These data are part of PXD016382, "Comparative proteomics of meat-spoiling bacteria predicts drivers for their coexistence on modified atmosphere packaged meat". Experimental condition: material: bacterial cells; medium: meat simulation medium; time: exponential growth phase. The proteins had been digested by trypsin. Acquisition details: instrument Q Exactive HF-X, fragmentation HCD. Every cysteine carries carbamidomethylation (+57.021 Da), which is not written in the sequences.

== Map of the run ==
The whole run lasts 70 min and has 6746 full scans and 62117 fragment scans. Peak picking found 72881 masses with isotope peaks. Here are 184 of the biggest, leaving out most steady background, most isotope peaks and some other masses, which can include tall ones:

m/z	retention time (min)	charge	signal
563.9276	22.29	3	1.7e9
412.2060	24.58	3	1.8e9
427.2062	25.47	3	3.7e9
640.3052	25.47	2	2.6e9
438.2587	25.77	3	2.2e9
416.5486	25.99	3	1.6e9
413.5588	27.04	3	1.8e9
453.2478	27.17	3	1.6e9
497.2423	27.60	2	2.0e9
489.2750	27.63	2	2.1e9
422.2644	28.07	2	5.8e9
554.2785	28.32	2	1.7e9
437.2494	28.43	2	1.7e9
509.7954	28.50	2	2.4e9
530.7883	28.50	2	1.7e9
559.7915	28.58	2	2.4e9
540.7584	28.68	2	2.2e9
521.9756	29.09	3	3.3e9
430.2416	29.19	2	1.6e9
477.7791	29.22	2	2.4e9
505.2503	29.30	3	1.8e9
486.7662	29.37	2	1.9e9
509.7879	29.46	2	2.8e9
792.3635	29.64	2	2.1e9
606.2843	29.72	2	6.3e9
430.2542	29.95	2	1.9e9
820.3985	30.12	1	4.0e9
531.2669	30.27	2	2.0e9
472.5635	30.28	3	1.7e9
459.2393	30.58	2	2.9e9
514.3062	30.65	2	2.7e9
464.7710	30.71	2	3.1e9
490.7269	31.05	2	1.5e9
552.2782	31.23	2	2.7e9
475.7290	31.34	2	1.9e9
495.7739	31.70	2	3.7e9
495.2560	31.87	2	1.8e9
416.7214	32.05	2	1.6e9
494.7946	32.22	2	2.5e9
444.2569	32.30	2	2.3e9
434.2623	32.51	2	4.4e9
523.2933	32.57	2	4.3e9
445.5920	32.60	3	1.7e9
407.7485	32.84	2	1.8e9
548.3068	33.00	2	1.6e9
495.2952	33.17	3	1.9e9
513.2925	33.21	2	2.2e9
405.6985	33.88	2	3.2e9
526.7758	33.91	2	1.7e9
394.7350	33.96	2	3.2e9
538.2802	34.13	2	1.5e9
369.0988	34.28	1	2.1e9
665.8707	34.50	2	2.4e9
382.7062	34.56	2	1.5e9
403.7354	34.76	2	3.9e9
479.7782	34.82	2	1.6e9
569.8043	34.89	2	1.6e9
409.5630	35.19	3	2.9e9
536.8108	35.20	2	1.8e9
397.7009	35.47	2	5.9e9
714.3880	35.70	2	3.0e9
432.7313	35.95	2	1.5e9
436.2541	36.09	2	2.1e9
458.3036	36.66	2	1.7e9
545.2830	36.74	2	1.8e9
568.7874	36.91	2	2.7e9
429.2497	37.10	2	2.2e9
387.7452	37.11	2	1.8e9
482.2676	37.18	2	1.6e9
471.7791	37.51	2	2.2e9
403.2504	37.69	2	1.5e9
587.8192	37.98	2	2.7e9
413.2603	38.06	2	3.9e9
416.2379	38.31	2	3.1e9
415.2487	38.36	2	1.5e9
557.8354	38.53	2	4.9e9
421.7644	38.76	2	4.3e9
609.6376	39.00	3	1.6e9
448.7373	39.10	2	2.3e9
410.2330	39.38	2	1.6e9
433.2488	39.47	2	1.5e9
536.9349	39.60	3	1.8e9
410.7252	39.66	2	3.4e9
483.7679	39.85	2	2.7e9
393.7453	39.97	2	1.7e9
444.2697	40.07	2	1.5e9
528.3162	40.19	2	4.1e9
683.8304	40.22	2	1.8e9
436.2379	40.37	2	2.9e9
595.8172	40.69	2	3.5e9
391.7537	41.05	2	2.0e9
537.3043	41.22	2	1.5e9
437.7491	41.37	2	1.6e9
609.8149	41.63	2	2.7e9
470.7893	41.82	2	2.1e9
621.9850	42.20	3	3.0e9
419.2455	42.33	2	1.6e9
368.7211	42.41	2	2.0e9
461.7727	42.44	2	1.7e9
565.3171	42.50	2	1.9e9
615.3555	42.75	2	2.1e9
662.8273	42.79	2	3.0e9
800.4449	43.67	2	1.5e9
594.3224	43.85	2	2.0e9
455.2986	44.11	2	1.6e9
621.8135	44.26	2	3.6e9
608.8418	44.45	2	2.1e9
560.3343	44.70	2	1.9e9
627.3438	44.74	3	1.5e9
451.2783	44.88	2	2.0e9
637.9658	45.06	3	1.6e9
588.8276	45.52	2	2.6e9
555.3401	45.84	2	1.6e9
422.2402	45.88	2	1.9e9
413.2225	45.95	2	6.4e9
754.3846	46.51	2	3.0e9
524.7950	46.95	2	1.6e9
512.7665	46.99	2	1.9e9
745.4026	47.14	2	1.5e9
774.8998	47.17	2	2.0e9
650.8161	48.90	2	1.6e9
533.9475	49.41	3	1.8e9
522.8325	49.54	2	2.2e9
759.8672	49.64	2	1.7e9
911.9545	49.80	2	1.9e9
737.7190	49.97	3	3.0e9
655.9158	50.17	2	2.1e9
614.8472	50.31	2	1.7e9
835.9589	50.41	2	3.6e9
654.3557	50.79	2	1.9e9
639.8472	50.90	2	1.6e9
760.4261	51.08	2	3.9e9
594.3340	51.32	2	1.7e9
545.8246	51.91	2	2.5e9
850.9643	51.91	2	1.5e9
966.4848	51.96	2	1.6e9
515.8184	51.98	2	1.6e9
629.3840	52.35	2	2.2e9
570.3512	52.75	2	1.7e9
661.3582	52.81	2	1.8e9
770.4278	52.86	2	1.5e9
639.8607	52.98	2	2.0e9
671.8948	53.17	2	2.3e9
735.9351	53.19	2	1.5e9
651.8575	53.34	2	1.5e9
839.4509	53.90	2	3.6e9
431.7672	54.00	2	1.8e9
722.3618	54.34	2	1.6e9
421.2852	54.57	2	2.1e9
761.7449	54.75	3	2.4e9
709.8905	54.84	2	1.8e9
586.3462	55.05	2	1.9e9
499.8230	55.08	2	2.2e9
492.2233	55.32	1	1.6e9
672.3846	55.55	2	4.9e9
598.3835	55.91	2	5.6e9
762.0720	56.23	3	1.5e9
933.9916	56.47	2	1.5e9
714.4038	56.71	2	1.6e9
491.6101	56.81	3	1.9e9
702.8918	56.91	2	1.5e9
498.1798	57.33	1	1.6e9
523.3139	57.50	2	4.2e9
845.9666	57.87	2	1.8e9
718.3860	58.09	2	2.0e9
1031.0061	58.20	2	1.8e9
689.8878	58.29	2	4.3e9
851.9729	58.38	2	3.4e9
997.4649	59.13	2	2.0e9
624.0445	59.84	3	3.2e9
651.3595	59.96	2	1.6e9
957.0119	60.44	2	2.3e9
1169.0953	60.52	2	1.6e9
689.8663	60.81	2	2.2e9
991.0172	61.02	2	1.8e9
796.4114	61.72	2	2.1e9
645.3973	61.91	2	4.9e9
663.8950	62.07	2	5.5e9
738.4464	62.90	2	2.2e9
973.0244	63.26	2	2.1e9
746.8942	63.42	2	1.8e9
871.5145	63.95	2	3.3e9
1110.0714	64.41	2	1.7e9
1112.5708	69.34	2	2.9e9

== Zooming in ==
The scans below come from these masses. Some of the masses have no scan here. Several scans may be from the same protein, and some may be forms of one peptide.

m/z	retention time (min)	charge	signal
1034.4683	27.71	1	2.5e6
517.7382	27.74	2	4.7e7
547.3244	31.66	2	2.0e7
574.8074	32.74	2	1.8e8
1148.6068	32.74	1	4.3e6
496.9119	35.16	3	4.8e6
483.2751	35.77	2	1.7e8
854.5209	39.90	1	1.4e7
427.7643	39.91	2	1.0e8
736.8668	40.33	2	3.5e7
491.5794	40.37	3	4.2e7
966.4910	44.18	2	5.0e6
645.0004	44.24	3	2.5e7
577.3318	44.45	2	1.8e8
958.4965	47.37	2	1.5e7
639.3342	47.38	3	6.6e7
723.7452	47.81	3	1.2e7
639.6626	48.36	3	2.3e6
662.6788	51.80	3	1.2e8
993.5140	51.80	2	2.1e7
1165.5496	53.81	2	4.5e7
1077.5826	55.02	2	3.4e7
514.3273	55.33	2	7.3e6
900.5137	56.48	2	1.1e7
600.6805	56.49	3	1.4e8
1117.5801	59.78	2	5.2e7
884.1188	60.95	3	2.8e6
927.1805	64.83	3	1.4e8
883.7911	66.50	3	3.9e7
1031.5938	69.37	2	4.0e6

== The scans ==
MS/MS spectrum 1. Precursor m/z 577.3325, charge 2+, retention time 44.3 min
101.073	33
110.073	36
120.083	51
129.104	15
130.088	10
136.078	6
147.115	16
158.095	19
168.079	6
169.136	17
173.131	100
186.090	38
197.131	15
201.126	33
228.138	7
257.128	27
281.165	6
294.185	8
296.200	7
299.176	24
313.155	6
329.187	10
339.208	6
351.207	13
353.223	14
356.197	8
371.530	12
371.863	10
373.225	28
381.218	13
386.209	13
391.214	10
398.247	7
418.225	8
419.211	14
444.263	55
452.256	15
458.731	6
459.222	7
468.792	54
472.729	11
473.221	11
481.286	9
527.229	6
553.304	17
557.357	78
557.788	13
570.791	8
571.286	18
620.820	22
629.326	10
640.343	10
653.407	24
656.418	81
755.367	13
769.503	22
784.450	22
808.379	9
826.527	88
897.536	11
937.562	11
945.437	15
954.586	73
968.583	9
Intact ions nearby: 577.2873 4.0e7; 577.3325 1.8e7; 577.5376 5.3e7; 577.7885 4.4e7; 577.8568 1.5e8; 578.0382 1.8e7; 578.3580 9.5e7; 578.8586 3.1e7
Peak identities: [(147.115, "y1+ +K"), (653.407, "y6+"), (784.450, "y7+ +M"), (897.536, "y8+ +I"), (968.583, "y9+ +A"), (186.090, "b2+ +NA"), (257.128, "b3+ +A"), (129.104, "y1-H2O+"), (130.088, "y1-NH3+"), (168.079, "b2-H2O+"), (158.095, "a2+"), (101.073, "imm(Q)")]
Candidate sequences: {"NAAIMPLQAPK": "90%"}
Source protein: Acetolactate synthase AlsS (CKN69_12080, A0A5F0MCT4)
Looks chimeric with: TVQGLVIAPTR, charge 2, m/z 577.86; its peaks: b2+ 201.126, b3+ 329.187, y3+ 373.225, b4+ 386.209, y4+ 444.263, y6+ 656.418, y7+ 769.503, y8+ 826.527, y9+ 954.586

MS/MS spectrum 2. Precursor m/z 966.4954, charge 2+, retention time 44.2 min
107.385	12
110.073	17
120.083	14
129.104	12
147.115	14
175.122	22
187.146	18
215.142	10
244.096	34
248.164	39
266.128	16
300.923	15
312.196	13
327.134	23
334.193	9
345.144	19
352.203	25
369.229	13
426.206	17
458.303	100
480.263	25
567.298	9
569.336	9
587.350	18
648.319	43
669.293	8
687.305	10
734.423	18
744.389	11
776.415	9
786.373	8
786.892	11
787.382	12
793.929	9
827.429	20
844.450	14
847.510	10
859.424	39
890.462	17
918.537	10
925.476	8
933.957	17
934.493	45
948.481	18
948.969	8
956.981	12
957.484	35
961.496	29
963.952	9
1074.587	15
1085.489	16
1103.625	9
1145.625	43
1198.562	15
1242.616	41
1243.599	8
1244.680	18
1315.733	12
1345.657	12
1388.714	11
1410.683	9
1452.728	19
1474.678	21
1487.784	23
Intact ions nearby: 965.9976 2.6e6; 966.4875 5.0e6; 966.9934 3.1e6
Peak identities: [(147.115, "y1+ +K"), (248.164, "y2+ +T"), (458.303, "y4+ +PI"), (587.350, "y5+ +E"), (734.423, "y6+ +F"), (847.510, "y7+ +L"), (918.537, "y8+ +A"), (1103.625, "y10+ +NA"), (1452.728, "y13+ +SM[+15.9949]D"), (859.424, "y15++ +HQ"), (215.142, "b2+ +LT"), (352.203, "b3+ +H"), (480.263, "b4+ +Q"), (567.298, "b5+ +S"), (1085.489, "b10+"), (1198.562, "b11+ +L"), (1345.657, "b12+ +F"), (1474.678, "b13+ +E"), (786.373, "b14++ +P"), (129.104, "y1-H2O+"), (569.336, "y5-H2O+"), (827.429, "y15-CH4SO++"), (334.193, "b3-H2O+"), (1410.683, "b13-CH4SO+"), (187.146, "a2+"), (934.493, "p-CH4SO++"), (957.484, "p-H2O++"), (266.128, "int HQ"), (312.196, "int PIT"), (110.073, "imm(H)"), (120.083, "imm(F)")]
Candidate sequences: {"LTHQSM[+15.9949]DNAALFEPITK": "99%"}
Source protein: Acetolactate synthase AlsS (CKN69_12080, A0A5F0MCT4)

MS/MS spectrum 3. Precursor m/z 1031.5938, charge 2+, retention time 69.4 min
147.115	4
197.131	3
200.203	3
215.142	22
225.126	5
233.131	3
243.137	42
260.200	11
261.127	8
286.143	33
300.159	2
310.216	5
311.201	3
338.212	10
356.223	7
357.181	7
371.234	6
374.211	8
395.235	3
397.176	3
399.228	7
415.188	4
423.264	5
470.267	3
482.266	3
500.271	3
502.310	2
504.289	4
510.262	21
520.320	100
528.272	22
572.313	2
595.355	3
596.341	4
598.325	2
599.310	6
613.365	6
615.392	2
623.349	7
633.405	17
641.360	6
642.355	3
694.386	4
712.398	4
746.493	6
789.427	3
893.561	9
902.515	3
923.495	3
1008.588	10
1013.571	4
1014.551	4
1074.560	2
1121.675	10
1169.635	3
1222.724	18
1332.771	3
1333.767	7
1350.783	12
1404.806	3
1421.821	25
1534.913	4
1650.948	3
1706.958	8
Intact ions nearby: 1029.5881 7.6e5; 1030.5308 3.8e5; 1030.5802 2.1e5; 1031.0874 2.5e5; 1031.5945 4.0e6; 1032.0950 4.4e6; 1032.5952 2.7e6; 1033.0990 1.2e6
Peak identities: [(147.115, "y1+ +K"), (260.200, "y2+ +L"), (423.264, "y3+ +Y"), (520.320, "y4+ +P"), (633.405, "y5+ +L"), (746.493, "y6+ +L"), (893.561, "y7+ +F"), (1008.588, "y8+ +D"), (1121.675, "y9+ +L"), (1222.724, "y10+ +T"), (1350.783, "y11+ +Q"), (1421.821, "y12+ +A"), (1534.913, "y13+ +I"), (1706.958, "y15+ +GD"), (243.137, "b2+ +EL"), (356.223, "b3+ +I"), (528.272, "b5+ +GD"), (641.360, "b6+ +I"), (712.398, "b7+ +A"), (502.310, "y4-H2O+"), (1332.771, "y11-H2O+"), (1333.767, "y11-NH3+"), (1404.806, "y12-NH3+"), (225.126, "b2-H2O+"), (338.212, "b3-H2O+"), (395.235, "b4-H2O+"), (510.262, "b5-H2O+"), (623.349, "b6-H2O+"), (694.386, "b7-H2O+"), (923.495, "b9-H2O+"), (215.142, "a2+"), (613.365, "a6+"), (233.131, "int PY-CO"), (261.127, "int PY"), (286.143, "int IGD"), (300.159, "int DIA"), (357.181, "int GDIA"), (374.211, "int LPY"), (399.228, "int LIGD")]
Candidate sequences: {"ELIGDIAQTLDFLLPYLK": "99%"}
Source protein: Acetolactate synthase AlsS (CKN69_12080, A0A5F0MCT4)

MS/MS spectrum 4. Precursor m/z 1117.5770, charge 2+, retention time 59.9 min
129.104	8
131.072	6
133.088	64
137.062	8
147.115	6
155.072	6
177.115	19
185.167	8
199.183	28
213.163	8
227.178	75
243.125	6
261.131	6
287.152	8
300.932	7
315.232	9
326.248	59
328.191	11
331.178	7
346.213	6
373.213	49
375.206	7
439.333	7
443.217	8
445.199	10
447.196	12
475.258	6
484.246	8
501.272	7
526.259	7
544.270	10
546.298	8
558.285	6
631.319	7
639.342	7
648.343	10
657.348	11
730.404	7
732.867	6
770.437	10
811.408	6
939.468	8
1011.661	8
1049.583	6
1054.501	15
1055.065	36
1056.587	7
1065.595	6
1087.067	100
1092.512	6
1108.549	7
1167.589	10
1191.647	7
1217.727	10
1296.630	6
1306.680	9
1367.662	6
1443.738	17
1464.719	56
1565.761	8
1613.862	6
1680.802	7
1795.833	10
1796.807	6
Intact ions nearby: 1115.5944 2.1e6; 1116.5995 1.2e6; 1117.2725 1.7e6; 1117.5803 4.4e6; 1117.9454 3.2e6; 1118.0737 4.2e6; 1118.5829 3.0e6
Peak identities: [(147.115, "y1+ +K"), (373.213, "y3+ +PE"), (501.272, "y4+ +Q"), (648.343, "y5+ +F"), (811.408, "y6+ +Y"), (939.468, "y7+ +Q"), (1054.501, "y8+ +D"), (1167.589, "y9+ +I"), (1296.630, "y10+ +E"), (1367.662, "y11+ +A"), (1464.719, "y12+ +P"), (732.867, "y12++"), (1565.761, "y13+ +T"), (1680.802, "y14+ +D"), (1795.833, "y15+ +D"), (227.178, "b2+ +II"), (326.248, "b3+ +V"), (439.333, "b4+ +I"), (770.437, "b7+ +DDT"), (129.104, "y1-H2O+"), (484.246, "y4-NH3+"), (631.319, "y5-NH3+"), (199.183, "a2+"), (185.167, "int IV-CO"), (213.163, "int IV"), (328.191, "int VID"), (443.217, "int VIDD"), (445.199, "int IDDT"), (526.259, "int PAEID")]
Candidate sequences: {"IIVIDDTPAEIDQYFQPEK": "99%"}
Source protein: Acetolactate synthase AlsS (CKN69_12080, A0A5F0MCT4)

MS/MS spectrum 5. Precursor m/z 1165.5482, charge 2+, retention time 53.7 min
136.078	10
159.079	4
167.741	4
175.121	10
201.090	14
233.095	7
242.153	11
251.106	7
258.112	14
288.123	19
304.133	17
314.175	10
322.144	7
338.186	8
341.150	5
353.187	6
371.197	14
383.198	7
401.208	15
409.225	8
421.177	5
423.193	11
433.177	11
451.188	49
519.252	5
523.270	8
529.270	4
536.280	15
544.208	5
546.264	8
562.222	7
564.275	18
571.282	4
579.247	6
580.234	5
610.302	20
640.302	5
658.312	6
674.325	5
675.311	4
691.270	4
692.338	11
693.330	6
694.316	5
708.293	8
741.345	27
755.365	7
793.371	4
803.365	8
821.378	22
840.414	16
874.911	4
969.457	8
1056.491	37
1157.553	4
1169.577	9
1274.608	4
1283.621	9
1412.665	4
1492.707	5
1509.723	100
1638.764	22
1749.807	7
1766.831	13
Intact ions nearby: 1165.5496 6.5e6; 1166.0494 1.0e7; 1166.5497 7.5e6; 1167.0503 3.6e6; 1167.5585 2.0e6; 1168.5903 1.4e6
Peak identities: [(175.121, "y1+ +R"), (338.186, "y2+ +Y"), (409.225, "y3+ +A"), (523.270, "y4+ +N"), (610.302, "y5+ +S"), (741.345, "y6+ +M"), (840.414, "y7+ +V"), (969.457, "y8+ +E"), (1056.491, "y9+ +S"), (1169.577, "y10+ +I"), (1283.621, "y11+ +N"), (1412.665, "y12+ +E"), (1509.723, "y13+ +P"), (755.365, "y13++"), (1638.764, "y14+ +E"), (1766.831, "y15+ +Q"), (251.106, "b2+ +YS"), (322.144, "b3+ +A"), (451.188, "b4+ +E"), (564.275, "b5+ +I"), (692.338, "b6+ +Q"), (821.378, "b7+ +E"), (1274.608, "b11+"), (1492.707, "y13-NH3+"), (1749.807, "y15-NH3+"), (874.911, "y15-H2O++"), (233.095, "b2-H2O+"), (304.133, "b3-H2O+"), (433.177, "b4-H2O+"), (546.264, "b5-H2O+"), (674.325, "b6-H2O+"), (675.311, "b6-NH3+"), (803.365, "b7-H2O+"), (423.193, "a4+"), (536.280, "a5+"), (159.079, "int SA"), (201.090, "int AE"), (242.153, "int IQ"), (258.112, "int QE"), (288.123, "int SAE"), (314.175, "int AEI"), (341.150, "int PEN"), (353.187, "int EIQ-H2O"), (371.197, "int EIQ"), (401.208, "int SAEI"), (136.078, "imm(Y)")]
Candidate sequences: {"YSAEIQEPENISEVMSNAYR": "99%"}
Source protein: Acetolactate synthase AlsS (CKN69_12080, A0A5F0MCT4)

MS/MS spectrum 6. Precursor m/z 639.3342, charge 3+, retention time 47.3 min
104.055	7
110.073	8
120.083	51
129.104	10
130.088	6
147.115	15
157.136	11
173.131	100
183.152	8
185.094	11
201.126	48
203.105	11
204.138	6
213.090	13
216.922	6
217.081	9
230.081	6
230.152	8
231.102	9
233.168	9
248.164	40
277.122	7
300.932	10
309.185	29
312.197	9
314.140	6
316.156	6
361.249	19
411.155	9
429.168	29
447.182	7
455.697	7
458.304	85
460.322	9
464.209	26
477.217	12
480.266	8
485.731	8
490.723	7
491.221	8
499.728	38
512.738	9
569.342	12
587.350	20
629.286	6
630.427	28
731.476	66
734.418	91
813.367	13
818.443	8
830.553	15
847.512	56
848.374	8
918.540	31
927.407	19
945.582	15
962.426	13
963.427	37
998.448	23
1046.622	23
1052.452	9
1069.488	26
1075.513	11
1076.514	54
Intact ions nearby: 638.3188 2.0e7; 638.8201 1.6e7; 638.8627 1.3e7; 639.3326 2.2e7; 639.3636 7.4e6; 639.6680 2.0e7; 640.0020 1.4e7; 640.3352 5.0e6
Compared with scan 2, this peptide measures about 16.00 Da lighter. Recurring here: that scan's b4+, y1+, y2+, y4+, y5+, y6+, y7+ and y8+. Shifted by that mass: that scan's b10+ to 1069.488.
Peak identities: [(147.115, "y1+ +K"), (248.164, "y2+ +T"), (361.249, "y3+ +I"), (458.304, "y4+ +P"), (587.350, "y5+ +E"), (734.418, "y6+ +F"), (847.512, "y7+ +L"), (918.540, "y8+ +A"), (480.266, "b4+"), (813.367, "b7+ +SMD"), (927.407, "b8+ +N"), (464.209, "b8++"), (998.448, "b9+ +A"), (499.728, "b9++"), (1069.488, "b10+ +A"), (129.104, "y1-H2O+"), (130.088, "y1-NH3+"), (230.152, "y2-H2O+"), (569.342, "y5-H2O+"), (455.697, "b8-NH3++"), (490.723, "b9-H2O++"), (1052.452, "b10-NH3+"), (230.081, "int DN"), (277.122, "int FE"), (312.197, "int PIT"), (104.055, "imm(M)"), (110.073, "imm(H)"), (120.083, "imm(F)"), (491.221, "b9-H2O++ isotope")]
Candidate sequences: {"LTHQSMDNAALFEPITK": "99%"}
Source protein: Acetolactate synthase AlsS (CKN69_12080, A0A5F0MCT4)

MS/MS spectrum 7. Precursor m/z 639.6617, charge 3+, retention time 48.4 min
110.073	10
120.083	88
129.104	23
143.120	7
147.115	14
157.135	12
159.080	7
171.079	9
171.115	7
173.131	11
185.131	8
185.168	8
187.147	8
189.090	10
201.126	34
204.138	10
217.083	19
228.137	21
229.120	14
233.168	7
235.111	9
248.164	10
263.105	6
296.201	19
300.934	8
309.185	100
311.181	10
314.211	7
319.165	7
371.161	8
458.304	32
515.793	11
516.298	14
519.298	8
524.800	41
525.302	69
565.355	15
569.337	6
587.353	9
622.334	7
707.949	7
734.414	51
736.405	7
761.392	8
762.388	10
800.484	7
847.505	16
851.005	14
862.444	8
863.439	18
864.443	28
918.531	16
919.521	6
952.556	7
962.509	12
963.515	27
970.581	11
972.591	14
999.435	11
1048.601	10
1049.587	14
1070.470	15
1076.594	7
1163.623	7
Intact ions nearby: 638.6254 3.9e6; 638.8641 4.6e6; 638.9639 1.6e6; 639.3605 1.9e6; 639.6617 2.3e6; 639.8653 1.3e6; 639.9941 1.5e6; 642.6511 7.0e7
Relative to scan 6, the neutral mass is about 0.98 Da heavier. Recurring here: that scan's y1+, y2+, y4+, y5+, y6+ and y7+. Moved by the same mass: scan 6's b9+ to 999.435, b10+ to 1070.470.
Peak identities: [(147.115, "y1+ +K"), (248.164, "y2+ +T"), (458.304, "y4+ +PI"), (587.353, "y5+ +E"), (734.414, "y6+ +F"), (847.505, "y7+ +L"), (999.435, "b9+"), (1070.470, "b10+ +A"), (129.104, "y1-H2O+"), (569.337, "y5-H2O+"), (187.147, "a2+"), (110.073, "imm(H)"), (120.083, "imm(F)")]
Candidate sequences: {"LTHQSMDN[+0.9840]AALFEPITK": "75%", "LTHQ[+0.9840]SMDNAALFEPITK": "5%", "something unlisted": "20%"}
The doubt is over which residue is modified.
Source protein: Acetolactate synthase AlsS (CKN69_12080, A0A5F0MCT4), if the peptide is right

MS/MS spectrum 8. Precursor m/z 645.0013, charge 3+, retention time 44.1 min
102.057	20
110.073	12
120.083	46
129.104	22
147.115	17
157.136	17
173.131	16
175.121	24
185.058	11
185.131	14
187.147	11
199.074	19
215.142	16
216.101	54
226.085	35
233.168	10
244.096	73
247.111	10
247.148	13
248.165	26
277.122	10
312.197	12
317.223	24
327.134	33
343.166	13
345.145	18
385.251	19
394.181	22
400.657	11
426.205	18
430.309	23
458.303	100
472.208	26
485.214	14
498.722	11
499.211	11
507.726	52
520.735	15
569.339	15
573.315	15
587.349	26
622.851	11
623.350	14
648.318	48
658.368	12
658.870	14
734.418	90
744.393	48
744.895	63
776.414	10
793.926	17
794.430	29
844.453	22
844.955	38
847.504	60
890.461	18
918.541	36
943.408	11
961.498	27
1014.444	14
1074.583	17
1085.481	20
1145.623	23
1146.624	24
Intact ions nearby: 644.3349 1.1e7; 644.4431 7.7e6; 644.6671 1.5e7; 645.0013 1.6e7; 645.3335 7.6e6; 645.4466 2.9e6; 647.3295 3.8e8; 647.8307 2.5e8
Peak identities: [(147.115, "y1+ +K"), (248.165, "y2+ +T"), (458.303, "y4+ +PI"), (587.349, "y5+ +E"), (734.418, "y6+ +F"), (847.504, "y7+ +L"), (918.541, "y8+ +A"), (215.142, "b2+ +LT"), (943.408, "b8+"), (472.208, "b8++"), (1014.444, "b9+ +A"), (507.726, "b9++"), (1085.481, "b10+ +A"), (129.104, "y1-H2O+"), (569.339, "y5-H2O+"), (498.722, "b9-H2O++"), (499.211, "b9-NH3++"), (187.147, "a2+"), (312.197, "int PIT"), (102.057, "imm(E)"), (110.073, "imm(H)"), (120.083, "imm(F)")]
Candidate sequences: {"LTHQSM[+15.9949]DNAALFEPITK as its M+1 isotope": "95%"}
Source protein: Acetolactate synthase AlsS (CKN69_12080, A0A5F0MCT4)

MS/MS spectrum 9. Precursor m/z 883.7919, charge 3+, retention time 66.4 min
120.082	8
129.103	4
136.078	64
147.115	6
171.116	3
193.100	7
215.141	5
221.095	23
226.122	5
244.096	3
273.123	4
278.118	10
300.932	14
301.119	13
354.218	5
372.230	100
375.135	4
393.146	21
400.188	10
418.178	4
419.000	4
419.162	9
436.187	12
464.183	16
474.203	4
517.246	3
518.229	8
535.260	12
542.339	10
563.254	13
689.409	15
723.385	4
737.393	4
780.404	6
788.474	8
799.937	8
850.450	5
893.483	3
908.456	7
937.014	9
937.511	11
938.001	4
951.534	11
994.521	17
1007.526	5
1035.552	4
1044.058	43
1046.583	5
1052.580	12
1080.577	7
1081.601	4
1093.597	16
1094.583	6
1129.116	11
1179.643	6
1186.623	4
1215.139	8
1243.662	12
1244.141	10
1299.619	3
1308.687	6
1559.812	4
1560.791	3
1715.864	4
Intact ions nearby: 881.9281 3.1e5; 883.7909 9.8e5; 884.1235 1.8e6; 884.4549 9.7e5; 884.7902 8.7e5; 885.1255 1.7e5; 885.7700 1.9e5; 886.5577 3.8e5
Peak identities: [(147.115, "y1+ +K"), (372.230, "y4+ +PGA"), (542.339, "y6+ +GI"), (689.409, "y7+ +F"), (788.474, "y8+ +V"), (951.534, "y9+ +Y"), (1080.577, "y10+ +E"), (1179.643, "y11+ +V"), (1308.687, "y12+ +E"), (723.385, "y13++ +H"), (1559.812, "y14+ +N"), (780.404, "y14++"), (893.483, "y16++ +LI"), (937.014, "y17++ +S"), (994.521, "y18++ +D"), (1044.058, "y19++ +V"), (1093.597, "y20++ +V"), (1129.116, "y21++ +A"), (1186.623, "y22++ +D"), (1215.139, "y23++ +G"), (1243.662, "y24++ +G"), (221.095, "b2+ +YG"), (278.118, "b3+ +G"), (393.146, "b4+ +D"), (464.183, "b5+ +A"), (563.254, "b6+ +V"), (129.103, "y1-H2O+"), (354.218, "y4-H2O+"), (1035.552, "y19-NH3++"), (375.135, "b4-H2O+"), (193.100, "a2+"), (436.187, "a5+"), (535.260, "a6+"), (171.116, "int AV"), (226.122, "int PGA"), (244.096, "int GDA"), (301.119, "int GGDA"), (120.082, "imm(F)"), (136.078, "imm(Y)"), (937.511, "y17++ isotope")]
Candidate sequences: {"YGGDAVVDSLINHEVEYVFGIPGAK": "99%"}
Source protein: Acetolactate synthase AlsS (CKN69_12080, A0A5F0MCT4)

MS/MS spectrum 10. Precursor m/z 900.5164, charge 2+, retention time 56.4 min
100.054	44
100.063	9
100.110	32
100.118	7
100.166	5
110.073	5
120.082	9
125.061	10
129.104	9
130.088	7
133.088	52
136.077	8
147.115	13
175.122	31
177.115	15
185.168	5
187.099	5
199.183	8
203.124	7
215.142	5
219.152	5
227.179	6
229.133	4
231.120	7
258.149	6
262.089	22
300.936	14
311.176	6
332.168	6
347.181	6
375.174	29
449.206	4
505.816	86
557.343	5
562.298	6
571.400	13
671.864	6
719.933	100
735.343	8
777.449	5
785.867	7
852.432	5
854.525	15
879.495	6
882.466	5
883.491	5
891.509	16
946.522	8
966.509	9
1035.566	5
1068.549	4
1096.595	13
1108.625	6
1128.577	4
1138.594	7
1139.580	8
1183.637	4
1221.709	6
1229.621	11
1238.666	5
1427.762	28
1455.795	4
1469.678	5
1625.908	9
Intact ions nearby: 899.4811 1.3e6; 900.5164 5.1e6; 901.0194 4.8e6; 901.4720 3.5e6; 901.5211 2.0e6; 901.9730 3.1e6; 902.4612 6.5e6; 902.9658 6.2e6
Peak identities: [(175.122, "y1+ +R"), (571.400, "y5+"), (854.525, "y8+ +GPE"), (505.816, "y9++ +R"), (719.933, "y13++"), (777.449, "y14++ +D"), (449.206, "b4+"), (562.298, "b5+ +L"), (946.522, "b8+ +LDR"), (1229.621, "b11+ +GPE"), (671.864, "b12++ +L"), (1455.795, "b13+ +I"), (1625.908, "b15+ +VA"), (1108.625, "y10-NH3+"), (1221.709, "y11-NH3+"), (229.133, "b2-H2O+"), (219.152, "a2+"), (891.509, "p-H2O++"), (199.183, "int LL-CO"), (227.179, "int LL"), (120.082, "imm(F)")]
Candidate sequences: {"VFDSLLDRGPELIVAR": "99%"}
Source protein: Acetolactate synthase AlsS (CKN69_12080, A0A5F0MCT4)

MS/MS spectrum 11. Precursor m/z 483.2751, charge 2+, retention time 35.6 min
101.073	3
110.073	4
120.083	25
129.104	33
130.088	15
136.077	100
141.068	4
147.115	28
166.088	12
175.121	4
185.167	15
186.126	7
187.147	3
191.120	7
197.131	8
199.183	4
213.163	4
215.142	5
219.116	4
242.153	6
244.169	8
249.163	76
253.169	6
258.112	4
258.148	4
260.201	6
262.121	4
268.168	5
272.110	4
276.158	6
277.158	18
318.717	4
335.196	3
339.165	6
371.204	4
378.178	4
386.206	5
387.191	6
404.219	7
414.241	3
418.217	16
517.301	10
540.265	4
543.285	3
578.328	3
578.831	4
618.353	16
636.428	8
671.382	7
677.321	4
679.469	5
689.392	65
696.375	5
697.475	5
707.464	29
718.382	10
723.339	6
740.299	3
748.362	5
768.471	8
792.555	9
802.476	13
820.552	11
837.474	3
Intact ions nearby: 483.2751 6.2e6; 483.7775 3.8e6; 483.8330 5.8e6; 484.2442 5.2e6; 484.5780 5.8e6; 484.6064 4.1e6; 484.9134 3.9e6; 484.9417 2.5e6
Peak identities: [(147.115, "y1+ +K"), (276.158, "y2+ +E"), (404.219, "y3+ +Q"), (517.301, "y4+ +L"), (618.353, "y5+ +T"), (689.392, "y6+ +A"), (802.476, "y7+ +L"), (277.158, "b2+ +YL"), (129.104, "y1-H2O+"), (130.088, "y1-NH3+"), (258.148, "y2-H2O+"), (386.206, "y3-H2O+"), (387.191, "y3-NH3+"), (671.382, "y6-H2O+"), (249.163, "a2+"), (187.147, "int TL-CO"), (197.131, "int TL-H2O"), (215.142, "int TL"), (242.153, "int LQ"), (258.112, "int QE"), (414.241, "int ATLQ"), (101.073, "imm(Q)"), (136.077, "imm(Y)")]
Candidate sequences: {"YLATLQEK": "99%"}
Source protein: Acetolactate synthase AlsS (CKN69_12080, A0A5F0MCT4)

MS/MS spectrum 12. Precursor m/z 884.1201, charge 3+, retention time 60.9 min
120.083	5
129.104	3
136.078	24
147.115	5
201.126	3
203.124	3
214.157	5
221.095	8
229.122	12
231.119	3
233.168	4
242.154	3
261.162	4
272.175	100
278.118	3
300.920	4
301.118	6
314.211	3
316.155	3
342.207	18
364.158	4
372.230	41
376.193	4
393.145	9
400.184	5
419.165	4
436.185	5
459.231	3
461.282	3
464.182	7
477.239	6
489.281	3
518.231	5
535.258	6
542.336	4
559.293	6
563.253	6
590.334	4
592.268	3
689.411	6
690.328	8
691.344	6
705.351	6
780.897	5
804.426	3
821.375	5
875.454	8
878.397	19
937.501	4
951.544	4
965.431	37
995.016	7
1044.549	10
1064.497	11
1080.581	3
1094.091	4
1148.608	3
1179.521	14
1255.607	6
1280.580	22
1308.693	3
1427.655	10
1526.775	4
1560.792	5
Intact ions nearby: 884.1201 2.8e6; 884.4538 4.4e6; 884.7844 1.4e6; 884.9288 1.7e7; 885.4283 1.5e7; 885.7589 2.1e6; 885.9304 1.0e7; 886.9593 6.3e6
Compared with scan 9, the neutral mass is about 0.98 Da heavier. Recurring here: scan 9's b6+, y1+, y4+, y6+, y7+, y9+, y10+ and y12+. Shifted by that mass, divided by the ion's charge: scan 9's y14+ to 1560.792, y14++ to 780.897, y17++ to 937.501, y18++ to 995.016, y19++ to 1044.549.
Peak identities: [(147.115, "y1+ +K"), (372.230, "y4+ +PGA"), (542.336, "y6+ +GI"), (689.411, "y7+ +F"), (951.544, "y9+ +YV"), (1080.581, "y10+ +E"), (590.334, "y11++ +V"), (1308.693, "y12+ +E"), (1560.792, "y14+ +N[+0.9840]H"), (780.897, "y14++"), (937.501, "y17++ +SLI"), (995.016, "y18++ +D"), (1044.549, "y19++ +V"), (1094.091, "y20++ +V"), (221.095, "b2+ +YG"), (278.118, "b3+ +G"), (393.145, "b4+ +D"), (464.182, "b5+ +A"), (563.253, "b6+ +V"), (129.104, "y1-H2O+"), (201.126, "y2-NH3+"), (436.185, "a5+"), (535.258, "a6+"), (301.118, "int GGDA"), (314.211, "int SLI"), (316.155, "int DSL"), (342.207, "int LIN[+0.9840]"), (120.083, "imm(F)"), (136.078, "imm(Y)")]
Candidate sequences: {"YGGDAVVDSLIN[+0.9840]HEVEYVFGIPGAK": "95%"}
Source protein: Acetolactate synthase AlsS (CKN69_12080, A0A5F0MCT4)

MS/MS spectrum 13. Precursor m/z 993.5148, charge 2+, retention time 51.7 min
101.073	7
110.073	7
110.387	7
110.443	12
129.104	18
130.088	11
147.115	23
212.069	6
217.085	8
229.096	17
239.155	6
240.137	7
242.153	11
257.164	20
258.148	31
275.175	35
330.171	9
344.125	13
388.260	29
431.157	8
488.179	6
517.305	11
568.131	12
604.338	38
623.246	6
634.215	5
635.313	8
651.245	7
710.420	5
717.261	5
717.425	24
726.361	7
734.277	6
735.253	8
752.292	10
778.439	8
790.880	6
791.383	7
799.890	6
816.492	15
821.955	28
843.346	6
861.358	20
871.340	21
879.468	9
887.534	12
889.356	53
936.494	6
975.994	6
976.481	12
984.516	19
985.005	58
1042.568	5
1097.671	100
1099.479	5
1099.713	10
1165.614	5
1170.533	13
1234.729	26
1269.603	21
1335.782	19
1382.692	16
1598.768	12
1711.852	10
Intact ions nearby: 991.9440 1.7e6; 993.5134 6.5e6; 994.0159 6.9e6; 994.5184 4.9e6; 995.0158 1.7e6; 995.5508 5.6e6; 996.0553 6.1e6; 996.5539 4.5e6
Peak identities: [(147.115, "y1+ +K"), (275.175, "y2+ +Q"), (388.260, "y3+ +L"), (517.305, "y4+ +E"), (604.338, "y5+ +S"), (717.425, "y6+ +I"), (816.492, "y7+ +V"), (887.534, "y8+ +A"), (1097.671, "y10+ +PL"), (1234.729, "y11+ +H"), (1335.782, "y12+ +T"), (778.439, "y14++ +GY"), (821.955, "y15++ +S"), (879.468, "y16++ +D"), (936.494, "y17++ +N"), (229.096, "b2+ +NN"), (344.125, "b3+ +D"), (431.157, "b4+ +S"), (488.179, "b5+ +G"), (651.245, "b6+ +Y"), (752.292, "b7+ +T"), (889.356, "b8+ +H"), (1170.533, "b11+ +PLA"), (1269.603, "b12+ +V"), (1382.692, "b13+ +I"), (1598.768, "b15+ +SE"), (799.890, "b15++"), (1711.852, "b16+ +L"), (129.104, "y1-H2O+"), (130.088, "y1-NH3+"), (257.164, "y2-H2O+"), (258.148, "y2-NH3+"), (212.069, "b2-NH3+"), (634.215, "b6-NH3+"), (734.277, "b7-H2O+"), (871.340, "b8-H2O+"), (726.361, "b14-H2O++"), (790.880, "b15-H2O++"), (623.246, "a6+"), (861.358, "a8+"), (984.516, "p-H2O++"), (985.005, "p-NH3++"), (217.085, "int SE"), (242.153, "int LQ"), (330.171, "int ISE"), (101.073, "imm(Q)"), (110.073, "imm(H)"), (791.383, "b15-H2O++ isotope")]
Candidate sequences: {"NNDSGYTHPLAVISELQK": "99%"}
Source protein: Acetolactate synthase AlsS (CKN69_12080, A0A5F0MCT4)

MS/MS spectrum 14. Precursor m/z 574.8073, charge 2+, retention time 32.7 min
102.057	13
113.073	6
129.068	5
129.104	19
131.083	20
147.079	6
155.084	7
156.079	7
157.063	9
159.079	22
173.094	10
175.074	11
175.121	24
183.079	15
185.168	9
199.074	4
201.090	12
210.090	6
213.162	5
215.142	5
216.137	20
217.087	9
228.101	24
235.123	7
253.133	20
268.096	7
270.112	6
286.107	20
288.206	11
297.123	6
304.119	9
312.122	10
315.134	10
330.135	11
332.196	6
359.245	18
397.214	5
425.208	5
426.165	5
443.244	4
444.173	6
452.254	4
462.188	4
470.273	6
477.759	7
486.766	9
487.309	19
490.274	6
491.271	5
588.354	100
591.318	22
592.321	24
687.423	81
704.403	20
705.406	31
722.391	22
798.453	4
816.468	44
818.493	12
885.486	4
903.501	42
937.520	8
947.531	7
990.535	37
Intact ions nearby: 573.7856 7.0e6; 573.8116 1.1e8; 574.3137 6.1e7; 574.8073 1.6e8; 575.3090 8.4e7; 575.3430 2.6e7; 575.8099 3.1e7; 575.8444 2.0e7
Peak identities: [(175.121, "y1+ +R"), (288.206, "y2+ +I"), (359.245, "y3+ +A"), (487.309, "y4+ +Q"), (588.354, "y5+ +T"), (687.423, "y6+ +V"), (816.468, "y7+ +E"), (903.501, "y8+ +S"), (452.254, "y8++"), (990.535, "y9+ +S"), (159.079, "b2+ +AS"), (462.188, "b5+ +SSE"), (798.453, "y7-H2O+"), (885.486, "y8-H2O+"), (443.244, "y8-H2O++"), (486.766, "y9-H2O++"), (228.101, "b3-H2O+"), (315.134, "b4-H2O+"), (131.083, "a2+"), (147.079, "int SS-CO"), (157.063, "int SS-H2O"), (175.074, "int SS"), (286.107, "int SSE-H2O"), (304.119, "int SSE"), (102.057, "imm(E)")]
Candidate sequences: {"ASSSEVTQAIR": "99%"}
Source protein: Acetolactate synthase AlsS (CKN69_12080, A0A5F0MCT4)
Looks chimeric with: EAEIITSAGQK, charge 2, m/z 573.81; its peaks: b2+ 201.090, b3+ 330.135, y3+ 332.196, y6+ 591.318, y7+ 704.403

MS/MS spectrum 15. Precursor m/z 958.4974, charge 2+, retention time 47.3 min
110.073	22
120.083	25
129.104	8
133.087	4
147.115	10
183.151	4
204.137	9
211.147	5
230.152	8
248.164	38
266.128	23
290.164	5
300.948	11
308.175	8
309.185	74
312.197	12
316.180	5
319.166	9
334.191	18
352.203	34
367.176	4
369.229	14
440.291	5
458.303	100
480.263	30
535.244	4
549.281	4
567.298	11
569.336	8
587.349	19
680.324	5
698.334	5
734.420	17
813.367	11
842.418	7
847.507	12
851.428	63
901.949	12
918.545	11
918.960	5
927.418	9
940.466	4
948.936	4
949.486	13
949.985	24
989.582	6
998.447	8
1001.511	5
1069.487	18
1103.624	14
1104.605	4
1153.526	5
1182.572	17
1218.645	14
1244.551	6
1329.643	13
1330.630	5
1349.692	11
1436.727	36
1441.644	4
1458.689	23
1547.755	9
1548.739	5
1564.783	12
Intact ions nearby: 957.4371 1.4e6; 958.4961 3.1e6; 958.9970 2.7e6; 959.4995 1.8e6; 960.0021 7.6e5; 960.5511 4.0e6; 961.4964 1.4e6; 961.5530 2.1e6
The same neutral mass as scan 6, at another charge and at about the same time. The peaks in common include that scan's b10+, y1+, y2+, y4+, y5+, y6+, y7+ and y8+.
Peak identities: [(147.115, "y1+ +K"), (248.164, "y2+ +T"), (458.303, "y4+ +PI"), (587.349, "y5+ +E"), (734.420, "y6+ +F"), (847.507, "y7+ +L"), (918.545, "y8+ +A"), (989.582, "y9+ +A"), (1103.624, "y10+ +N"), (1218.645, "y11+ +D"), (1349.692, "y12+ +M"), (1436.727, "y13+ +S"), (1564.783, "y14+ +Q"), (851.428, "y15++ +H"), (901.949, "y16++ +T"), (352.203, "b3+ +LTH"), (480.263, "b4+ +Q"), (567.298, "b5+ +S"), (698.334, "b6+ +M"), (813.367, "b7+ +D"), (927.418, "b8+ +N"), (998.447, "b9+ +A"), (1069.487, "b10+ +A"), (535.244, "b10++"), (1182.572, "b11+ +L"), (1329.643, "b12+ +F"), (1458.689, "b13+ +E"), (129.104, "y1-H2O+"), (230.152, "y2-H2O+"), (440.291, "y4-H2O+"), (569.336, "y5-H2O+"), (1547.755, "y14-NH3+"), (842.418, "y15-H2O++"), (334.191, "b3-H2O+"), (549.281, "b5-H2O+"), (680.324, "b6-H2O+"), (949.486, "p-H2O++"), (949.985, "p-NH3++"), (183.151, "int PI-CO"), (211.147, "int PI"), (266.128, "int HQ"), (312.197, "int PIT"), (367.176, "int THQ"), (110.073, "imm(H)"), (120.083, "imm(F)")]
Candidate sequences: {"LTHQSMDNAALFEPITK": "99%"}
Source protein: Acetolactate synthase AlsS (CKN69_12080, A0A5F0MCT4)

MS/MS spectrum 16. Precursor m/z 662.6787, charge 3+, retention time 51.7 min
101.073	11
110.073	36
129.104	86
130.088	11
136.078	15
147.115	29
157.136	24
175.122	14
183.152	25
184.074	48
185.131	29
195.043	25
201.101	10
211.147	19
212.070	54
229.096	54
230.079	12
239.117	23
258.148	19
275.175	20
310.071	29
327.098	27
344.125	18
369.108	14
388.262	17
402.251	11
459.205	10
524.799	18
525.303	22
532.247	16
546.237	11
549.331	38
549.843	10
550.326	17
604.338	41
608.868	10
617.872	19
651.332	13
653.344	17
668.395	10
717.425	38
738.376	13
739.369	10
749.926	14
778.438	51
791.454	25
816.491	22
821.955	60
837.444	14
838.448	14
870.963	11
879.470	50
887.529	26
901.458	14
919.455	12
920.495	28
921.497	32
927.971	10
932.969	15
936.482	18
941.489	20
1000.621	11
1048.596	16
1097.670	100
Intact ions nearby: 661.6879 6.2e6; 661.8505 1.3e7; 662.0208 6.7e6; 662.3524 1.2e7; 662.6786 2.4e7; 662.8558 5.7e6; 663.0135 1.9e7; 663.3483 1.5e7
The same neutral mass as scan 13, at another charge and at about the same time. The peaks in common include that scan's y5+, y6+, y7+, y8+, y10+, y14++, y15++ and y16++.
Peak identities: [(147.115, "y1+ +K"), (275.175, "y2+ +Q"), (388.262, "y3+ +L"), (604.338, "y5+ +SE"), (717.425, "y6+ +I"), (816.491, "y7+ +V"), (887.529, "y8+ +A"), (1000.621, "y9+ +L"), (1097.670, "y10+ +P"), (617.872, "y11++ +H"), (668.395, "y12++ +T"), (749.926, "y13++ +Y"), (778.438, "y14++ +G"), (821.955, "y15++ +S"), (879.470, "y16++ +D"), (229.096, "b2+ +NN"), (344.125, "b3+ +D"), (129.104, "y1-H2O+"), (130.088, "y1-NH3+"), (258.148, "y2-NH3+"), (608.868, "y11-H2O++"), (870.963, "y16-NH3++"), (927.971, "y17-NH3++"), (212.070, "b2-NH3+"), (327.098, "b3-NH3+"), (201.101, "a2+"), (157.136, "int LA-CO"), (183.152, "int PL-CO"), (185.131, "int LA"), (211.147, "int PL"), (230.079, "int ND"), (239.117, "int TH"), (459.205, "int GYTH"), (101.073, "imm(Q)"), (110.073, "imm(H)"), (136.078, "imm(Y)")]
Candidate sequences: {"NNDSGYTHPLAVISELQK": "99%"}
Source protein: Acetolactate synthase AlsS (CKN69_12080, A0A5F0MCT4)

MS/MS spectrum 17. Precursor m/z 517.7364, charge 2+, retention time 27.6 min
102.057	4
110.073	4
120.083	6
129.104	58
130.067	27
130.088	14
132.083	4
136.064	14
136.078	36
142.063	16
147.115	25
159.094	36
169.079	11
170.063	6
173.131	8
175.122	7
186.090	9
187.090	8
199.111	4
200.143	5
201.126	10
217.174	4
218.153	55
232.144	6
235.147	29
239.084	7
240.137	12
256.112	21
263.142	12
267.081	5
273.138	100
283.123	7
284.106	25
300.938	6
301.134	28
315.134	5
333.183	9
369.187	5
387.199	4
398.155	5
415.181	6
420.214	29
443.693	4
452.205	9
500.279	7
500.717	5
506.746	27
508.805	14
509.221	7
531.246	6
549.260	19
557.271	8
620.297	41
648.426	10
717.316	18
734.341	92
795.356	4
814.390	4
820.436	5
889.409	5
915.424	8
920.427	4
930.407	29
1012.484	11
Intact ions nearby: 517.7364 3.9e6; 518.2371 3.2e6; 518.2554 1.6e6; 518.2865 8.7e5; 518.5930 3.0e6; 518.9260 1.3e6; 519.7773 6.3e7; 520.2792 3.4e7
Peak identities: [(147.115, "y1+ +K"), (218.153, "y2+ +A"), (333.183, "y3+ +D"), (420.214, "y4+ +S"), (549.260, "y5+ +E"), (620.297, "y6+ +A"), (734.341, "y7+ +N"), (920.427, "y8+ +W"), (301.134, "b2+ +NW"), (415.181, "b3+ +N"), (129.104, "y1-H2O+"), (130.088, "y1-NH3+"), (200.143, "y2-H2O+"), (201.126, "y2-NH3+"), (531.246, "y5-H2O+"), (717.316, "y7-NH3+"), (452.205, "y8-NH3++"), (283.123, "b2-H2O+"), (284.106, "b2-NH3+"), (398.155, "b3-NH3+"), (273.138, "a2+"), (509.221, "p-NH3++"), (186.090, "int NA"), (315.134, "int NAE"), (102.057, "imm(E)"), (159.094, "imm(W)")]
Candidate sequences: {"NWNAESDAK": "99%"}
Source protein: Acetolactate synthase AlsS (CKN69_12080, A0A5F0MCT4)

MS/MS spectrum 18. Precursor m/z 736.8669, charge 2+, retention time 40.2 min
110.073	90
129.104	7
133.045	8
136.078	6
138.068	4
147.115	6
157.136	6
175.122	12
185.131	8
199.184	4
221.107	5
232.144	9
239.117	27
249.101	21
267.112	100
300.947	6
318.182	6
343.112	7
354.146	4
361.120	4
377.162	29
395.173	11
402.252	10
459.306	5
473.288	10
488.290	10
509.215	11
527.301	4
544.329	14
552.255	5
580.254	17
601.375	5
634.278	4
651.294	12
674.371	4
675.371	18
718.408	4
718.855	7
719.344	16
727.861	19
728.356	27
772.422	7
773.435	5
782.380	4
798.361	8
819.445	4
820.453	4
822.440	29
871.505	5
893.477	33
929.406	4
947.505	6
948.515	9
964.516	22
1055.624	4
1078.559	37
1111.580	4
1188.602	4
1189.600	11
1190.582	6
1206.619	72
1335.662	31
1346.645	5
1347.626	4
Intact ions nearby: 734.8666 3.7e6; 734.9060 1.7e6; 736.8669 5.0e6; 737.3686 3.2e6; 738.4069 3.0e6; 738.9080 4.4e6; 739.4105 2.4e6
Peak identities: [(175.122, "y1+ +R"), (232.144, "y2+ +G"), (402.252, "y4+ +GI"), (473.288, "y5+ +A"), (544.329, "y6+ +A"), (675.371, "y7+ +M"), (822.440, "y8+ +F"), (893.477, "y9+ +A"), (964.516, "y10+ +A"), (1078.559, "y11+ +N"), (1206.619, "y12+ +Q"), (1335.662, "y13+ +E"), (267.112, "b2+ +HE"), (395.173, "b3+ +Q"), (509.215, "b4+ +N"), (580.254, "b5+ +A"), (651.294, "b6+ +A"), (798.361, "b7+ +F"), (929.406, "b8+ +M"), (527.301, "y6-NH3+"), (1189.600, "y12-NH3+"), (249.101, "b2-H2O+"), (377.162, "b3-H2O+"), (239.117, "a2+"), (727.861, "p-H2O++"), (728.356, "p-NH3++"), (110.073, "imm(H)")]
Candidate sequences: {"HEQNAAFMAAGIGR": "99%"}
Source protein: Acetolactate synthase AlsS (CKN69_12080, A0A5F0MCT4)

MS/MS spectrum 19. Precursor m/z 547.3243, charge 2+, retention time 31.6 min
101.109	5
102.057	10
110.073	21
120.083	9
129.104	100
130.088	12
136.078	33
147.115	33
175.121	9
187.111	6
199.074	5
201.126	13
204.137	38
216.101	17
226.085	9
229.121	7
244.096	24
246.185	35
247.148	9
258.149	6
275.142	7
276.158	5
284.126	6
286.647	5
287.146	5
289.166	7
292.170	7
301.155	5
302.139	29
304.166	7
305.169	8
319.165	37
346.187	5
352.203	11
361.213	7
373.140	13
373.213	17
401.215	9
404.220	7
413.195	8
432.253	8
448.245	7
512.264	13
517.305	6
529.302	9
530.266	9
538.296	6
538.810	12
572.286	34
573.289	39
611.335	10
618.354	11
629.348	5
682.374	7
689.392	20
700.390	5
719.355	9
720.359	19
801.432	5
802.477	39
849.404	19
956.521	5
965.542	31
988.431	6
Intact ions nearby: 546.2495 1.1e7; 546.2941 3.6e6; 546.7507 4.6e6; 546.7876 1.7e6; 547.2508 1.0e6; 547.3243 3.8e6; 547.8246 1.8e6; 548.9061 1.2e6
Compared with scan 11, this peptide measures about 128.10 Da heavier. Shared peaks include that scan's y1+, y2+, y3+, y4+, y5+, y6+ and y7+.
Peak identities: [(147.115, "y1+ +K"), (276.158, "y2+ +E"), (404.220, "y3+ +Q"), (517.305, "y4+ +L"), (618.354, "y5+ +T"), (689.392, "y6+ +A"), (802.477, "y7+ +L"), (965.542, "y8+ +Y"), (292.170, "b2+ +KY"), (129.104, "y1-H2O+"), (130.088, "y1-NH3+"), (258.149, "y2-H2O+"), (275.142, "b2-NH3+"), (101.109, "a1+"), (538.810, "p-NH3++"), (102.057, "imm(E)"), (136.078, "imm(Y)")]
Candidate sequences: {"KYLATLQEK": "99%"}
Source protein: Acetolactate synthase AlsS (CKN69_12080, A0A5F0MCT4)

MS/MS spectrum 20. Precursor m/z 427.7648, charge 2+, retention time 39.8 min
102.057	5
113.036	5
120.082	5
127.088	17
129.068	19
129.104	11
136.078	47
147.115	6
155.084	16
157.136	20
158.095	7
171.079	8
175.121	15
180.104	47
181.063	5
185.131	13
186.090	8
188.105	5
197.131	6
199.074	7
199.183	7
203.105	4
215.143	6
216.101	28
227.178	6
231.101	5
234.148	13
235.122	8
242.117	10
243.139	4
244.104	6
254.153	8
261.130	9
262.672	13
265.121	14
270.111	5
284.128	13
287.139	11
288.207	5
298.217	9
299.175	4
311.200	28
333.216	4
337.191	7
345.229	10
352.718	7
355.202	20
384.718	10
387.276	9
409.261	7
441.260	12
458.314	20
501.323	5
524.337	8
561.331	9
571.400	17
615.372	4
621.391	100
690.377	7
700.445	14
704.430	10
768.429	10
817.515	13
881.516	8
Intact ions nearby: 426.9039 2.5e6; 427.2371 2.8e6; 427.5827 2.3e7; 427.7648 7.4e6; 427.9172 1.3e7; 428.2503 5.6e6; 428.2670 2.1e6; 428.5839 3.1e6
Peak identities: [(175.121, "y1+ +R"), (345.229, "y3+ +VA"), (458.314, "y4+ +I"), (571.400, "y5+ +L"), (700.445, "y6+ +E"), (155.084, "b2+ +GP"), (284.128, "b3+ +E"), (158.095, "y1-NH3+"), (127.088, "a2+"), (102.057, "imm(E)")]
Candidate sequences: {"GPELIVAR": "99%"}
Source protein: Acetolactate synthase AlsS (CKN69_12080, A0A5F0MCT4)

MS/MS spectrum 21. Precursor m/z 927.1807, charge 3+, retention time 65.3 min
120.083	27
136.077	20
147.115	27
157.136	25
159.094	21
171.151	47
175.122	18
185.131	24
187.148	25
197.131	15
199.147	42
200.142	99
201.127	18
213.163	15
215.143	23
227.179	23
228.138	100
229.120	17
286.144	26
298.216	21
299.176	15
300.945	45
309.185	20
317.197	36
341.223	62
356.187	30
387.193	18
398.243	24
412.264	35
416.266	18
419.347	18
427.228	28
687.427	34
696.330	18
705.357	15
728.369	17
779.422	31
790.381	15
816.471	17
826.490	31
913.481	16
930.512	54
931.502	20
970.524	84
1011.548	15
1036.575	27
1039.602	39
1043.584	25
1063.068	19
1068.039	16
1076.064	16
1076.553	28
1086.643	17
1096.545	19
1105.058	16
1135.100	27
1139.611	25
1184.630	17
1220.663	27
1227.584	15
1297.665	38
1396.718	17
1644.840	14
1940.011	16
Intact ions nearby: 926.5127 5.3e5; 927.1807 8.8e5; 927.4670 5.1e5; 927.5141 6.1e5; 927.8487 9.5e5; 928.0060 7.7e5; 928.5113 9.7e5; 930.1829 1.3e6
Peak identities: [(147.115, "y1+ +K"), (728.369, "y6+"), (1011.548, "y9+ +GII"), (1139.611, "y11+ +GA"), (1644.840, "y15+"), (1940.011, "y18+ +PVV"), (970.524, "y18++"), (1135.100, "y21++ +SEI"), (1184.630, "y22++ +V"), (228.138, "b2+ +NI"), (341.223, "b3+ +I"), (412.264, "b4+ +A"), (1396.718, "y13-H2O+"), (913.481, "y17-NH3++"), (200.142, "a2+"), (298.216, "int IIA"), (299.176, "int GAGI"), (387.193, "int AVSE"), (120.083, "imm(F)")]
Candidate sequences: {"NIIAVSEIPVVETFQGAGIISHDLEK": "90%"}
Source protein: Acetolactate synthase AlsS (CKN69_12080, A0A5F0MCT4)

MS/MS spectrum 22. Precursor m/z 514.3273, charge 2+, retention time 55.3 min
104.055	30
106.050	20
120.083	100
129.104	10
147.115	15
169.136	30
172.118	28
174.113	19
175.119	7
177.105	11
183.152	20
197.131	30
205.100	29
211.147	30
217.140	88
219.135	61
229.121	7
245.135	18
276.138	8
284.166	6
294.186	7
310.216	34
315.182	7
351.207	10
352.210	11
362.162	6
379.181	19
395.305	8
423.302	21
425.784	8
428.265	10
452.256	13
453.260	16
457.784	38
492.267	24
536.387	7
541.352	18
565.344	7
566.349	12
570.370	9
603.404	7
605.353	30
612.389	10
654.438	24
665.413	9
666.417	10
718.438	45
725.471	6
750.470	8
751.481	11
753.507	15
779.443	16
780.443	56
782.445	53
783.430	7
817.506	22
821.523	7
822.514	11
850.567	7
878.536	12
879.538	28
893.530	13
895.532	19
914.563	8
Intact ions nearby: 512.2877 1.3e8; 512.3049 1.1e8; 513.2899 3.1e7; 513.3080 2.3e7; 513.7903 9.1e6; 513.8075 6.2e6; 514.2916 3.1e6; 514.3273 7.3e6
Peak identities: [(175.119, "y1+ +R"), (379.181, "y3+ +GM[+15.9949]"), (492.267, "y4+ +L"), (605.353, "y5+ +L"), (718.438, "y6+ +L"), (817.506, "y7+ +V"), (914.563, "y8+ +P"), (457.784, "y8++"), (211.147, "b2+ +LP"), (310.216, "b3+ +V"), (423.302, "b4+ +L"), (536.387, "b5+ +L"), (315.182, "y3-CH4SO+"), (428.265, "y4-CH4SO+"), (541.352, "y5-CH4SO+"), (654.438, "y6-CH4SO+"), (351.207, "y6-NH3++"), (753.507, "y7-CH4SO+"), (850.567, "y8-CH4SO+"), (425.784, "y8-CH4SO++"), (183.152, "a2+"), (395.305, "a4+"), (104.055, "imm(M)")]
Candidate sequences: {"LPVLLLGM[+15.9949]R": "99%"}
Source protein: Acetolactate synthase AlsS (CKN69_12080, A0A5F0MCT4)

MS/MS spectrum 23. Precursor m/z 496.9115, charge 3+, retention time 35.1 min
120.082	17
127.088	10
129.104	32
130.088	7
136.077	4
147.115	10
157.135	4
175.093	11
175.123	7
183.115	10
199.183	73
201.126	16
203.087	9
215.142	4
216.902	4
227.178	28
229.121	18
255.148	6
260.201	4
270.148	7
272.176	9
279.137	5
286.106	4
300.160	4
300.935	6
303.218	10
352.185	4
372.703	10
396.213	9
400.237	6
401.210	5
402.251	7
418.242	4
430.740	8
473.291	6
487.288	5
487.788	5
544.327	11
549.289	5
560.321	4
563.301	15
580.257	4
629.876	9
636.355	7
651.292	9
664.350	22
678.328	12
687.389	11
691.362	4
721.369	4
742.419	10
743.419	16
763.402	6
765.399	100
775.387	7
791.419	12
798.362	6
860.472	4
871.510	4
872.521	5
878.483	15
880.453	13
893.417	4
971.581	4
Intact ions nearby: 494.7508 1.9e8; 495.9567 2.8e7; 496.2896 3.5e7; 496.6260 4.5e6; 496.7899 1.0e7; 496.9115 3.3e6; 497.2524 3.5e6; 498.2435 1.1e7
Against scan 18, the neutral mass is about 15.99 Da heavier. The peaks in common include scan 18's b5+, b6+, b7+, y1+, y4+, y5+ and y6+. Shifted by that mass: scan 18's y7+ to 691.362.
Peak identities: [(175.123, "y1+ +R"), (402.251, "y4+ +GIG"), (473.291, "y5+ +A"), (544.327, "y6+ +A"), (691.362, "y7+ +M[+15.9949]"), (580.257, "b5+"), (651.292, "b6+ +A"), (798.362, "b7+ +F"), (120.082, "imm(F)")]
Candidate sequences: {"HEQNAAFM[+15.9949]AAGIGR": "90%"}
Source protein: Acetolactate synthase AlsS (CKN69_12080, A0A5F0MCT4)

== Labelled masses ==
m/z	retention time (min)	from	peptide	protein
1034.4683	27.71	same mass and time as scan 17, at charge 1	NWNAESDAK	Acetolactate synthase AlsS (A0A5F0MCT4)
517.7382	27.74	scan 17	NWNAESDAK	Acetolactate synthase AlsS (A0A5F0MCT4)
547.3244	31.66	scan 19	KYLATLQEK	Acetolactate synthase AlsS (A0A5F0MCT4)
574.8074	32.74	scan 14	ASSSEVTQAIR	Acetolactate synthase AlsS (A0A5F0MCT4)
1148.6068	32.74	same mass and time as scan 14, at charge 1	ASSSEVTQAIR	Acetolactate synthase AlsS (A0A5F0MCT4)
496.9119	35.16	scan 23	HEQNAAFM[+15.9949]AAGIGR	Acetolactate synthase AlsS (A0A5F0MCT4)
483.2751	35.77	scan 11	YLATLQEK	Acetolactate synthase AlsS (A0A5F0MCT4)
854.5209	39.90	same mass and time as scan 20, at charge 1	GPELIVAR	Acetolactate synthase AlsS (A0A5F0MCT4)
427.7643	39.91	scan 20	GPELIVAR	Acetolactate synthase AlsS (A0A5F0MCT4)
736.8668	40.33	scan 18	HEQNAAFMAAGIGR	Acetolactate synthase AlsS (A0A5F0MCT4)
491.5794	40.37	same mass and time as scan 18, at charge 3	HEQNAAFMAAGIGR	Acetolactate synthase AlsS (A0A5F0MCT4)
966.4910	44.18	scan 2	LTHQSM[+15.9949]DNAALFEPITK	Acetolactate synthase AlsS (A0A5F0MCT4)
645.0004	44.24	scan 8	LTHQSM[+15.9949]DNAALFEPITK as its M+1 isotope	Acetolactate synthase AlsS (A0A5F0MCT4)
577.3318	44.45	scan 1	NAAIMPLQAPK	Acetolactate synthase AlsS (A0A5F0MCT4)
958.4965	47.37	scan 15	LTHQSMDNAALFEPITK	Acetolactate synthase AlsS (A0A5F0MCT4)
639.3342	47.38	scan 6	LTHQSMDNAALFEPITK	Acetolactate synthase AlsS (A0A5F0MCT4)
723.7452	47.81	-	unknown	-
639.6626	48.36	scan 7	LTHQSMDN[+0.9840]AALFEPITK (uncertain)	Acetolactate synthase AlsS (A0A5F0MCT4), if the peptide is right
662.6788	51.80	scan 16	NNDSGYTHPLAVISELQK	Acetolactate synthase AlsS (A0A5F0MCT4)
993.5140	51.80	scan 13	NNDSGYTHPLAVISELQK	Acetolactate synthase AlsS (A0A5F0MCT4)
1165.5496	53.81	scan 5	YSAEIQEPENISEVMSNAYR	Acetolactate synthase AlsS (A0A5F0MCT4)
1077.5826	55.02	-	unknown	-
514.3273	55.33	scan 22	LPVLLLGM[+15.9949]R	Acetolactate synthase AlsS (A0A5F0MCT4)
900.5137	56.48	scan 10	VFDSLLDRGPELIVAR	Acetolactate synthase AlsS (A0A5F0MCT4)
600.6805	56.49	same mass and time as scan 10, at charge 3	VFDSLLDRGPELIVAR	Acetolactate synthase AlsS (A0A5F0MCT4)
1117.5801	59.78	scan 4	IIVIDDTPAEIDQYFQPEK	Acetolactate synthase AlsS (A0A5F0MCT4)
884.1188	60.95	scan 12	YGGDAVVDSLIN[+0.9840]HEVEYVFGIPGAK	Acetolactate synthase AlsS (A0A5F0MCT4)
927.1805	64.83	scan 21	NIIAVSEIPVVETFQGAGIISHDLEK	Acetolactate synthase AlsS (A0A5F0MCT4)
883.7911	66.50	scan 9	YGGDAVVDSLINHEVEYVFGIPGAK	Acetolactate synthase AlsS (A0A5F0MCT4)
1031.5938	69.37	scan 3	ELIGDIAQTLDFLLPYLK	Acetolactate synthase AlsS (A0A5F0MCT4)

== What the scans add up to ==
- Scans 1, 2, 3, 4, 5, 6, 8, 9, 10, 11, 12, 13, 14, 15, 16, 17, 18, 19, 20, 21, 22 and 23: 16 peptides of Acetolactate synthase AlsS (CKN69_12080, A0A5F0MCT4). These scans cover residues 7-31, 35-64, 112-148, 173-183, 204-249, 287-332, 342-350 and 360-377 of its 554 residues. Scan 7 may belong here too.